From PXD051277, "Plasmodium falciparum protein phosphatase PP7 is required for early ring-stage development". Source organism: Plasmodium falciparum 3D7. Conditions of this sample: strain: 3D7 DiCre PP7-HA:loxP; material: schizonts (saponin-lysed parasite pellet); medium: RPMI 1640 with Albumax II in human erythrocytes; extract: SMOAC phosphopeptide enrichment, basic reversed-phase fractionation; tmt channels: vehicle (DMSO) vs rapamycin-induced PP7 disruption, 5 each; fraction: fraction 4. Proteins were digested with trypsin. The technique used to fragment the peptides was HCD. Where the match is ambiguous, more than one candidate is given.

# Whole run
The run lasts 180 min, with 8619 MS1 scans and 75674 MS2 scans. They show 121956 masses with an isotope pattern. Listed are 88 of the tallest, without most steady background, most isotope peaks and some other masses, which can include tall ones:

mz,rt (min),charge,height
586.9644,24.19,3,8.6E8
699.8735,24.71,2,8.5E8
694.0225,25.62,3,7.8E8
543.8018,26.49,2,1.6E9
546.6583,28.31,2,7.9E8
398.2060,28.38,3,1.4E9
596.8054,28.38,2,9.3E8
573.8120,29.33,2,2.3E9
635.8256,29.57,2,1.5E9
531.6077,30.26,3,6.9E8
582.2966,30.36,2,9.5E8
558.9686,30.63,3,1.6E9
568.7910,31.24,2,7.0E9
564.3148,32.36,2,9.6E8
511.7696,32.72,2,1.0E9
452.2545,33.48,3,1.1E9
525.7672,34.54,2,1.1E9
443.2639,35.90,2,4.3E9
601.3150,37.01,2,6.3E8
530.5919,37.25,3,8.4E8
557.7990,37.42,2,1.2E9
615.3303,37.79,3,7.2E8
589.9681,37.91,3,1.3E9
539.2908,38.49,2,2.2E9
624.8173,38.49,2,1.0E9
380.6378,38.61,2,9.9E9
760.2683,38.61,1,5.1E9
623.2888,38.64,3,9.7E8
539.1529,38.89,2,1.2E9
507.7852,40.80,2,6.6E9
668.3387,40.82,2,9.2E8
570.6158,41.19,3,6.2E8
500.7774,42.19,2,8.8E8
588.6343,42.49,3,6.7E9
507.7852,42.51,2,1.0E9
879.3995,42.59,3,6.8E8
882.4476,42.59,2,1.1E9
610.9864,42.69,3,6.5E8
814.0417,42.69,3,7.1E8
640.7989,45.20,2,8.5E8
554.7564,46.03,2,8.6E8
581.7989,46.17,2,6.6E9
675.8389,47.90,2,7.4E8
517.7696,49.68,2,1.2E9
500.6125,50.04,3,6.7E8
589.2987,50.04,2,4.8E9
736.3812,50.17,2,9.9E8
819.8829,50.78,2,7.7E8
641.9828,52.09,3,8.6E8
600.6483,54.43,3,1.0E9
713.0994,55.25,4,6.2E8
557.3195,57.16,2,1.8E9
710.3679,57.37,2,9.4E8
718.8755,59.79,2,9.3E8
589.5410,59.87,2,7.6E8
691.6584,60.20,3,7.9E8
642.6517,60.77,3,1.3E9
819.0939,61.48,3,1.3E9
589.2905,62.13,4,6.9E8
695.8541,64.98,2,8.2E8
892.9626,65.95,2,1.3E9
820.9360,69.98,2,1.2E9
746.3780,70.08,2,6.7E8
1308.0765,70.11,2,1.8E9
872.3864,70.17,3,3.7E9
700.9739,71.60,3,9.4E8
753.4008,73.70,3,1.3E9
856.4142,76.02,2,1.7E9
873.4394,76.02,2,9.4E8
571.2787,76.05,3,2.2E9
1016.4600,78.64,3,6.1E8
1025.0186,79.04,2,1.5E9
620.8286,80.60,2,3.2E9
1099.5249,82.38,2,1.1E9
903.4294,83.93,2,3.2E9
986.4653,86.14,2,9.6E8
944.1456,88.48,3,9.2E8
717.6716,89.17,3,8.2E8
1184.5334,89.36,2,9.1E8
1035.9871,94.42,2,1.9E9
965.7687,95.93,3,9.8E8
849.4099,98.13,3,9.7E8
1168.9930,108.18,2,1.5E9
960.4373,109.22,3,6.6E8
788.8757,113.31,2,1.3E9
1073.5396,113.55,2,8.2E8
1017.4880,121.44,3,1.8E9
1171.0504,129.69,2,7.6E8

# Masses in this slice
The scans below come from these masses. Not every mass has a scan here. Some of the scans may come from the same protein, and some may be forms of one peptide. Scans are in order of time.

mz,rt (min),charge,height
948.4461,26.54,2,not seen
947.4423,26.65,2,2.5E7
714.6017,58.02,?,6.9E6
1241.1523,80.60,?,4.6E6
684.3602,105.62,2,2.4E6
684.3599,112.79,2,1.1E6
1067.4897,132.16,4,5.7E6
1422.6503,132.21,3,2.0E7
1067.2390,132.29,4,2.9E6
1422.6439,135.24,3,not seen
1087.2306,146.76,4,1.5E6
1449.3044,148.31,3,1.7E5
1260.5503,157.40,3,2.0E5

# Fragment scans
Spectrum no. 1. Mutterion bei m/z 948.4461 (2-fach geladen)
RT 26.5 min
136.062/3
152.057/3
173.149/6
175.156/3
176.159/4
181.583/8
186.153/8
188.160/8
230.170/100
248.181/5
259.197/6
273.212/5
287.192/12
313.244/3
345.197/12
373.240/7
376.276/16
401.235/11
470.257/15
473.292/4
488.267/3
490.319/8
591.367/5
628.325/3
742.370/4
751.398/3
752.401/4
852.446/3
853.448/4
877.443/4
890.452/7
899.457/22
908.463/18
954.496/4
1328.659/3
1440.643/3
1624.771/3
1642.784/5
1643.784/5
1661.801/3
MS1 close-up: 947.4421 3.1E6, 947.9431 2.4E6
Peak identities:
ion	m/z
y1+	376.276
y2+	490.319
y3+	591.367
y4+	751.398
y5+	852.446
b1+	287.192
b2+	401.235
b3+	488.267
y2-NH3+	473.292
b3-H2O+	470.257
b5-H3PO4+	628.325
b6-H3PO4+	742.370
a1+	259.197
a2+	373.240
tag ion	230.170
y4+ isotope	752.401
y5+ isotope	853.448
Ranking:
- (+229.16)-GNSGT(+79.97)NTTTC(+57.02)TNK(+229.16) selected as M+2, probability 0.55
- (+229.16)-GNS(+79.97)GTNTTTC(+57.02)TNK(+229.16) selected as M+2, probability 0.20
- (+229.16)-GNSGTNT(+79.97)TTC(+57.02)TNK(+229.16) selected as M+2, probability 0.10
- (+229.16)-GNSGTNTT(+79.97)TC(+57.02)TNK(+229.16) selected as M+2, probability 0.10
Localization is not certain.
Protein: Elongation factor 1-beta (PF3D7_0913200, Q8I320)

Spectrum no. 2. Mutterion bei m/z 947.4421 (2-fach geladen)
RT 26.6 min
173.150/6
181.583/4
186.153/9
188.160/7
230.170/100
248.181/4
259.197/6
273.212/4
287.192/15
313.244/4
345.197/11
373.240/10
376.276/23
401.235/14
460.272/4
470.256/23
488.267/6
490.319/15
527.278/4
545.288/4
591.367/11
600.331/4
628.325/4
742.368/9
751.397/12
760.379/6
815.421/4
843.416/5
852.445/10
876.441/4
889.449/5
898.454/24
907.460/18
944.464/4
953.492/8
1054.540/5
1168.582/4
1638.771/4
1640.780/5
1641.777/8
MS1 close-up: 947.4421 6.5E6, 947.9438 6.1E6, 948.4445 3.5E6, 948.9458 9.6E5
Peak identities:
ion	m/z
y1+	376.276
y2+	490.319
y3+	591.367
y4+	751.397
y5+	852.445
y6+	953.492
y7+	1054.540
y8+	1168.582
b1+	287.192
b2+	401.235
b3+	488.267
b4+	545.288
b3-H2O+	470.256
b4-H2O+	527.278
b5-H3PO4+	628.325
b6-H3PO4+	742.368
b7-H3PO4+	843.416
b8-H3PO4+	944.464
a1+	259.197
a2+	373.240
a3+	460.272
parent-H3PO4++	898.454
tag ion	230.170
Ranking:
- (+229.16)-GNSGT(+79.97)NTTTC(+57.02)TNK(+229.16), probability 0.95
Protein: Elongation factor 1-beta (PF3D7_0913200, Q8I320)

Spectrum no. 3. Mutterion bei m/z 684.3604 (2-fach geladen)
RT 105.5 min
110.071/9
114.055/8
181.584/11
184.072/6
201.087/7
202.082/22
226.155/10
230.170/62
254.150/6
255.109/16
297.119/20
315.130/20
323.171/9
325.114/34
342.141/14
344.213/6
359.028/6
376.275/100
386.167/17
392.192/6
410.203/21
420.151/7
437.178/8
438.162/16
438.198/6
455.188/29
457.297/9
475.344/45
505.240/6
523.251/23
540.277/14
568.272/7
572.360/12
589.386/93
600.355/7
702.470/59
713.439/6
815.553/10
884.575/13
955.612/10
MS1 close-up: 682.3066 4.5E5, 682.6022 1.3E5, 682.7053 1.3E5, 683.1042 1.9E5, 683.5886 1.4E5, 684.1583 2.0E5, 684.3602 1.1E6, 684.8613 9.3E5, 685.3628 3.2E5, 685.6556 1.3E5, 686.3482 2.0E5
Peak identities:
ion	m/z
y1+	376.275
y2+	475.344
y3+	589.386
y4+	702.470
y5+	815.553
b1+	114.055
b2+	201.087
b3+	315.130
b4+	386.167
y3-NH3+	572.360
y6-H3PO4+	884.575
y7-H3PO4+	955.612
b3-H2O+	297.119
b5-H3PO4+	455.188
b6-H3PO4+	568.272
internal SN-H2O	184.072
internal SN	202.082
tag ion	230.170
Ranking:
- (+42.01)-ASNAS(+79.97)LLNVK(+229.16), probability 0.99
Protein: Elongation factor 1-beta (PF3D7_0913200, Q8I320)

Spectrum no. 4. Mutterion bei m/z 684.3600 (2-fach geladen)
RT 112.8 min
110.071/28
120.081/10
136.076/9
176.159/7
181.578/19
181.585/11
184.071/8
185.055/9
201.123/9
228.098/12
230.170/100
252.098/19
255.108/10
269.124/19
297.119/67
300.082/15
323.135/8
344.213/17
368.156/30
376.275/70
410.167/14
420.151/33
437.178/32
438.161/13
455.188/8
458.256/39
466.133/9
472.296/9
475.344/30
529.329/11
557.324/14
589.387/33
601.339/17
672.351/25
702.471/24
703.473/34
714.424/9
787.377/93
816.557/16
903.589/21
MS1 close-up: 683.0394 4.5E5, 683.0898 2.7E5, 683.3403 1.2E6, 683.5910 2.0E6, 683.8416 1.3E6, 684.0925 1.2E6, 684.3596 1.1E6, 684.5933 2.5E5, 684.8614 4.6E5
Same precursor as scan 3, but 7 min later. A modification may sit on another residue here, which would move the fragments between the two sites. Shared peaks include that scan's y1+, y2+, y3+ and y4+.
Peak identities:
ion	m/z
y1+	376.275
y2+	475.344
y3+	589.387
y4+	702.471
b4+	466.133
b3-H3PO4+	297.119
b4-H3PO4+	368.156
b5-H3PO4+	455.188
tag ion	230.170
Ranking:
- (+42.01)-AS(+79.97)NASLLNVK(+229.16), probability 0.98
Protein: Elongation factor 1-beta (PF3D7_0913200, Q8I320)

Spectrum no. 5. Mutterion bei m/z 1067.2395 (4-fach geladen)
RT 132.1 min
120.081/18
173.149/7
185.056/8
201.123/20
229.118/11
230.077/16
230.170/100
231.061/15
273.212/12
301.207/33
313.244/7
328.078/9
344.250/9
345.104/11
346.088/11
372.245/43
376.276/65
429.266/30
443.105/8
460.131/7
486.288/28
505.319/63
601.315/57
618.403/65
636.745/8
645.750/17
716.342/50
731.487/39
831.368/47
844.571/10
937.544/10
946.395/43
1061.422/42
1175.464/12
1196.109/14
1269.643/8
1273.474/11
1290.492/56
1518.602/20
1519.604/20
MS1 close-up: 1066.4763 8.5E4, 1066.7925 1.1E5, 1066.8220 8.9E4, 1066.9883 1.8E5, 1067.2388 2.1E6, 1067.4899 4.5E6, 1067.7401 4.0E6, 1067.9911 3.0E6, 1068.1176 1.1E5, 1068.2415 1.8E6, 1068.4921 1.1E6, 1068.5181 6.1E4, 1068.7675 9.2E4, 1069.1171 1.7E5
Peak identities:
ion	m/z
y1+	376.276
y2+	505.319
y3+	618.403
y4+	731.487
y5+	844.571
b1+	301.207
b2+	372.245
b3+	429.266
b4+	486.288
b5+	601.315
b6+	716.342
b7+	831.368
b8+	946.395
b9+	1061.422
b10+	1175.464
b11+	1290.492
b13+	1518.602
b11-NH3+	1273.474
a1+	273.212
a2+	344.250
internal DI-CO	201.123
internal DI	229.118
internal DN	230.077
internal DD	231.061
internal DDN	345.104
internal DDD	346.088
internal DDDN	460.131
imm F	120.081
tag ion	230.170
b13+ isotope	1519.604
Ranking:
- (+229.16)-AAGGDDDDDNDIDLFGDDDDNTK(+229.16)DSAS(+79.97)NLLLEK(+229.16), probability 0.55
- (+229.16)-AAGGDDDDDNDIDLFGDDDDNTK(+229.16)DS(+79.97)ASNLLLEK(+229.16), probability 0.35
- (+229.16)-AAGGDDDDDNDIDLFGDDDDNT(+79.97)K(+229.16)DSASNLLLEK(+229.16), probability 0.10
Localization is not certain.
Protein: Elongation factor 1-beta (PF3D7_0913200, Q8I320)

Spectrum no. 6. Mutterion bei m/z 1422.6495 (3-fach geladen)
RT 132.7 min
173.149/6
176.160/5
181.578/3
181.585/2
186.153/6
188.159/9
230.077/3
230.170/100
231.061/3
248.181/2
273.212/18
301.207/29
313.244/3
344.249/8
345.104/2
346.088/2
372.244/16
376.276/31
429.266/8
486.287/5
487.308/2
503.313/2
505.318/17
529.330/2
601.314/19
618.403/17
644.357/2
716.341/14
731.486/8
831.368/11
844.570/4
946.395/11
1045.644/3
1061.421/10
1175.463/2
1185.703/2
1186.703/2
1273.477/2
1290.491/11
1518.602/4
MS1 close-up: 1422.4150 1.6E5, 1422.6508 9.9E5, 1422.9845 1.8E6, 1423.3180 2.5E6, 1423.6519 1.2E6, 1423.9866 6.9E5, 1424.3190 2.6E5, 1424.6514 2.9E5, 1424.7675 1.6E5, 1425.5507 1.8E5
Peak identities:
ion	m/z
y1+	376.276
y2+	505.318
y3+	618.403
y4+	731.486
y5+	844.570
y7+	1045.644
b1+	301.207
b2+	372.244
b3+	429.266
b4+	486.287
b5+	601.314
b6+	716.341
b7+	831.368
b8+	946.395
b9+	1061.421
b10+	1175.463
b11+	1290.491
b13+	1518.602
y2-H2O+	487.308
y9-H3PO4+	1185.703
a1+	273.212
a2+	344.249
internal DN	230.077
internal DD	231.061
internal DDN	345.104
internal DDD	346.088
tag ion	230.170
y9-H3PO4+ isotope	1186.703
Ranking:
- (+229.16)-AAGGDDDDDNDIDLFGDDDDNTK(+229.16)DS(+79.97)ASNLLLEK(+229.16), probability 0.80
- (+229.16)-AAGGDDDDDNDIDLFGDDDDNT(+79.97)K(+229.16)DSASNLLLEK(+229.16), probability 0.10
Localization is not certain.
Protein: Elongation factor 1-beta (PF3D7_0913200, Q8I320)

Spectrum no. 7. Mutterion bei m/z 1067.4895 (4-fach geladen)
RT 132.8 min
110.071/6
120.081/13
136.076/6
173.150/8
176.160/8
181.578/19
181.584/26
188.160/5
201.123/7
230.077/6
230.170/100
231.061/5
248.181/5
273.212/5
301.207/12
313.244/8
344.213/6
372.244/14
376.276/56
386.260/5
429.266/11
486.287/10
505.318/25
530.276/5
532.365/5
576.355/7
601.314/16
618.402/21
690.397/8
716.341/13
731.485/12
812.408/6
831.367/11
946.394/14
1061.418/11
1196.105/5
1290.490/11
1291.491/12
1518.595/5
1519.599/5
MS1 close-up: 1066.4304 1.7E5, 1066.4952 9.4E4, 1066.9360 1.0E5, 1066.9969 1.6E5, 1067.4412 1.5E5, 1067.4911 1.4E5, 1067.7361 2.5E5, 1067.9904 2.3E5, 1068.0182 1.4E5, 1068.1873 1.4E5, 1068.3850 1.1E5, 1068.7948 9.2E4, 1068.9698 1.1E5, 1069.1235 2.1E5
Peak identities:
ion	m/z
y1+	376.276
y2+	505.318
y3+	618.402
y4+	731.485
b1+	301.207
b2+	372.244
b3+	429.266
b4+	486.287
b5+	601.314
b6+	716.341
b7+	831.367
b8+	946.394
b9+	1061.418
b11+	1290.490
b13+	1518.595
a1+	273.212
internal DN	230.077
internal DD	231.061
imm F	120.081
tag ion	230.170
b11+ isotope	1291.491
b13+ isotope	1519.599
Ranking:
- (+229.16)-AAGGDDDDDNDIDLFGDDDDNTK(+229.16)DSAS(+79.97)NLLLEK(+229.16) selected as M+1, probability 0.40
- (+229.16)-AAGGDDDDDNDIDLFGDDDDNTK(+229.16)DS(+79.97)ASNLLLEK(+229.16) selected as M+1, probability 0.35
- (+229.16)-AAGGDDDDDNDIDLFGDDDDNT(+79.97)K(+229.16)DSASNLLLEK(+229.16) selected as M+1, probability 0.15
Localization is not certain.
Protein: Elongation factor 1-beta (PF3D7_0913200, Q8I320)

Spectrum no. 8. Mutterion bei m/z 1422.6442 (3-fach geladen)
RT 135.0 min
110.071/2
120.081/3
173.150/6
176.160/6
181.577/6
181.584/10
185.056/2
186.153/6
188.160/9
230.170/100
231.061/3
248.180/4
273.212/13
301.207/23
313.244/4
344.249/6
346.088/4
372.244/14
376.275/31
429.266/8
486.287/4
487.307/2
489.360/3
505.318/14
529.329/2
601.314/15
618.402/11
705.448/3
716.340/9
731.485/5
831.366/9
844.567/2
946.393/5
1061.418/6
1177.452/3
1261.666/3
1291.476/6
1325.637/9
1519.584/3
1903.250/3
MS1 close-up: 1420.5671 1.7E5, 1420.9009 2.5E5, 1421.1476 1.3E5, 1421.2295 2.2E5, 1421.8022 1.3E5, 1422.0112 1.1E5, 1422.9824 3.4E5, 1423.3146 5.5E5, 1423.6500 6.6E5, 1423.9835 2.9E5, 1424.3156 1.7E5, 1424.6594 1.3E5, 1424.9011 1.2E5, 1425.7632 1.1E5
Peak identities:
ion	m/z
y1+	376.275
y2+	505.318
y3+	618.402
y4+	731.485
y5+	844.567
b1+	301.207
b2+	372.244
b3+	429.266
b4+	486.287
b5+	601.314
b6+	716.340
b7+	831.366
b8+	946.393
b9+	1061.418
y2-H2O+	487.307
a1+	273.212
a2+	344.249
internal DD	231.061
internal DDD	346.088
imm F	120.081
tag ion	230.170
Ranking:
- (+229.16)-AAGGDDDDDNDIDLFGDDDDNTK(+229.16)DS(+79.97)ASNLLLEK(+229.16), probability 0.40
- (+229.16)-AAGGDDDDDNDIDLFGDDDDNTK(+229.16)DSAS(+79.97)NLLLEK(+229.16), probability 0.35
- (+229.16)-AAGGDDDDDNDIDLFGDDDDNT(+79.97)K(+229.16)DSASNLLLEK(+229.16), probability 0.15
Localization is not certain.
Protein: Elongation factor 1-beta (PF3D7_0913200, Q8I320)

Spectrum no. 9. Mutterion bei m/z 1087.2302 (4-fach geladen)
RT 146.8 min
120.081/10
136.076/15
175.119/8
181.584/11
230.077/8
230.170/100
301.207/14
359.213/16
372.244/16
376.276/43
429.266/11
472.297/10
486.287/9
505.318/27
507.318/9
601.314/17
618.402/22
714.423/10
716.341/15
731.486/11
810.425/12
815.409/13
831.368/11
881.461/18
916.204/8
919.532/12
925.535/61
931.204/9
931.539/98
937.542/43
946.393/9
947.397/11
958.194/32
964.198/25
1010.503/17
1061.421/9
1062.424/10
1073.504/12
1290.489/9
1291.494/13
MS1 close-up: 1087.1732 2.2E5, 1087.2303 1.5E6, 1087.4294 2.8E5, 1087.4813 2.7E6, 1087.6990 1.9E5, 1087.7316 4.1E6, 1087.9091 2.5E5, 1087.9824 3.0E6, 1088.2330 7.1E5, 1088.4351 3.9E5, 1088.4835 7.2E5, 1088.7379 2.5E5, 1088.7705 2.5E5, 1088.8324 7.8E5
Peak identities:
ion	m/z
y1+	376.276
y2+	505.318
y3+	618.402
y4+	731.486
b1+	301.207
b2+	372.244
b3+	429.266
b4+	486.287
b5+	601.314
b6+	716.341
b7+	831.368
b8+	946.393
b9+	1061.421
b11+	1290.489
internal GGD	230.077
imm F	120.081
tag ion	230.170
b8+ isotope	947.397
b9+ isotope	1062.424
b11+ isotope	1291.494
Ranking:
- (+229.16)-AAGGDDDDDNDIDLFGDDDDNTK(+229.16)DS(+79.97)AS(+79.97)NLLLEK(+229.16), probability 0.50
- (+229.16)-AAGGDDDDDNDIDLFGDDDDNT(+79.97)K(+229.16)DSAS(+79.97)NLLLEK(+229.16), probability 0.25
- (+229.16)-AAGGDDDDDNDIDLFGDDDDNT(+79.97)K(+229.16)DS(+79.97)ASNLLLEK(+229.16), probability 0.15
Localization is not certain.
Protein: Elongation factor 1-beta (PF3D7_0913200, Q8I320)

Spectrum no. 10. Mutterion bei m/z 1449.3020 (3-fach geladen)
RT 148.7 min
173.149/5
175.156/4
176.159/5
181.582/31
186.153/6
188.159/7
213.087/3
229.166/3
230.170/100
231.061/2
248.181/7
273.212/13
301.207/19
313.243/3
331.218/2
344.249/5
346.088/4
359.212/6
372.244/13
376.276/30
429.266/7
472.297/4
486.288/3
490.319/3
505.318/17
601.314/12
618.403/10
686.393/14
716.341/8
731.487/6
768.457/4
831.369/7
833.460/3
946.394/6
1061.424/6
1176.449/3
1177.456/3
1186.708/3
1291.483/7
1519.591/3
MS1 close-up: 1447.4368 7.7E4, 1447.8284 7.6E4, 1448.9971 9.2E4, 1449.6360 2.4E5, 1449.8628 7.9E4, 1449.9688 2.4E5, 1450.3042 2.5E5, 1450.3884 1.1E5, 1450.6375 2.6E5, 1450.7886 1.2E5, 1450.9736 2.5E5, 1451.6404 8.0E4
Peak identities:
ion	m/z
y1+	376.276
y2+	505.318
y3+	618.403
y4+	731.487
b1+	301.207
b2+	372.244
b3+	429.266
b4+	486.288
b5+	601.314
b6+	716.341
b7+	831.369
b8+	946.394
b9+	1061.424
a1+	273.212
a2+	344.249
internal DD	231.061
internal DDD	346.088
tag ion	230.170
Ranking:
- (+229.16)-AAGGDDDDDNDIDLFGDDDDNTK(+229.16)DS(+79.97)AS(+79.97)NLLLEK(+229.16), probability 0.45
- (+229.16)-AAGGDDDDDNDIDLFGDDDDNT(+79.97)K(+229.16)DSAS(+79.97)NLLLEK(+229.16), probability 0.25
- (+229.16)-AAGGDDDDDNDIDLFGDDDDNT(+79.97)K(+229.16)DS(+79.97)ASNLLLEK(+229.16), probability 0.20
Localization is not certain.
Protein: Elongation factor 1-beta (PF3D7_0913200, Q8I320)

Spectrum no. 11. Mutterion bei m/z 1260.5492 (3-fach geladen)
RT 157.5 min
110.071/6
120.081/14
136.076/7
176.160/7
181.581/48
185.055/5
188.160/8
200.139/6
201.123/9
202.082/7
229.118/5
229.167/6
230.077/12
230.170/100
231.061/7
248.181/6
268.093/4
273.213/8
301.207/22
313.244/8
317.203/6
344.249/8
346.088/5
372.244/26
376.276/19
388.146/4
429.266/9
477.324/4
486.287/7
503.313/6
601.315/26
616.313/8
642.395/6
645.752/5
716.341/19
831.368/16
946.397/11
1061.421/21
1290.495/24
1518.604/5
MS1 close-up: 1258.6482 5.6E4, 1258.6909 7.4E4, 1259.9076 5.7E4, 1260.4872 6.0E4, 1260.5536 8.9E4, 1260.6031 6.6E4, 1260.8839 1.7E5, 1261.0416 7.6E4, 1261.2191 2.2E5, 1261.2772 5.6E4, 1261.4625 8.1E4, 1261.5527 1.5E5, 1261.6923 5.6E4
Peak identities:
ion	m/z
b1+	301.207
b2+	372.244
b3+	429.266
b4+	486.287
b5+	601.315
b6+	716.341
b7+	831.368
b8+	946.397
b9+	1061.421
b11+	1290.495
b13+	1518.604
a1+	273.213
a2+	344.249
internal DI-CO	201.123
internal SN	202.082
internal DI	229.118
internal DN	230.077
internal DD	231.061
internal DDD	346.088
imm F	120.081
tag ion	230.170
Ranking:
- (+229.16)-AAGGDDDDDNDIDLFGDDDDNTK(+229.16)DS(+79.97)ASNLLL, probability 0.35
- (+229.16)-AAGGDDDDDNDIDLFGDDDDNTK(+229.16)DSAS(+79.97)NLLL, probability 0.35
- (+229.16)-AAGGDDDDDNDIDLFGDDDDNT(+79.97)K(+229.16)DSASNLLL, probability 0.20
Localization is not certain.
Protein: Elongation factor 1-beta (PF3D7_0913200, Q8I320)

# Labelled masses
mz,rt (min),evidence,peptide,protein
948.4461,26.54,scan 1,(+229.16)-GNSGT(+79.97)NTTTC(+57.02)TNK(+229.16) selected as M+2 (site uncertain),Elongation factor 1-beta (Q8I320)
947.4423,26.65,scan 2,(+229.16)-GNSGT(+79.97)NTTTC(+57.02)TNK(+229.16),Elongation factor 1-beta (Q8I320)
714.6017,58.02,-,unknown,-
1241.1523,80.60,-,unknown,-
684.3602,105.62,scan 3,(+42.01)-ASNAS(+79.97)LLNVK(+229.16),Elongation factor 1-beta (Q8I320)
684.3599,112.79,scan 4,(+42.01)-AS(+79.97)NASLLNVK(+229.16),Elongation factor 1-beta (Q8I320)
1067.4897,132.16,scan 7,(+229.16)-AAGGDDDDDNDIDLFGDDDDNTK(+229.16)DSAS(+79.97)NLLLEK(+229.16) selected as M+1 (site uncertain),Elongation factor 1-beta (Q8I320)
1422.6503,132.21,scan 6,(+229.16)-AAGGDDDDDNDIDLFGDDDDNTK(+229.16)DS(+79.97)ASNLLLEK(+229.16) (site uncertain),Elongation factor 1-beta (Q8I320)
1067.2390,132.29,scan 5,(+229.16)-AAGGDDDDDNDIDLFGDDDDNTK(+229.16)DSAS(+79.97)NLLLEK(+229.16) (site uncertain),Elongation factor 1-beta (Q8I320)
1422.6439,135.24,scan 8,(+229.16)-AAGGDDDDDNDIDLFGDDDDNTK(+229.16)DS(+79.97)ASNLLLEK(+229.16) (site uncertain),Elongation factor 1-beta (Q8I320)
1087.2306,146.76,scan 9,(+229.16)-AAGGDDDDDNDIDLFGDDDDNTK(+229.16)DS(+79.97)AS(+79.97)NLLLEK(+229.16) (site uncertain),Elongation factor 1-beta (Q8I320)
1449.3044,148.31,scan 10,(+229.16)-AAGGDDDDDNDIDLFGDDDDNTK(+229.16)DS(+79.97)AS(+79.97)NLLLEK(+229.16) (site uncertain),Elongation factor 1-beta (Q8I320)
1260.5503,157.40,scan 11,(+229.16)-AAGGDDDDDNDIDLFGDDDDNTK(+229.16)DS(+79.97)ASNLLL (site uncertain),Elongation factor 1-beta (Q8I320)

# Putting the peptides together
- Scans 1, 2, 3, 4, 5, 6, 7, 8, 9, 10 and 11: 4 peptides of Elongation factor 1-beta (PF3D7_0913200, Q8I320). These scans cover residues 2-11, 84-96 and 101-133 of its 276 residues.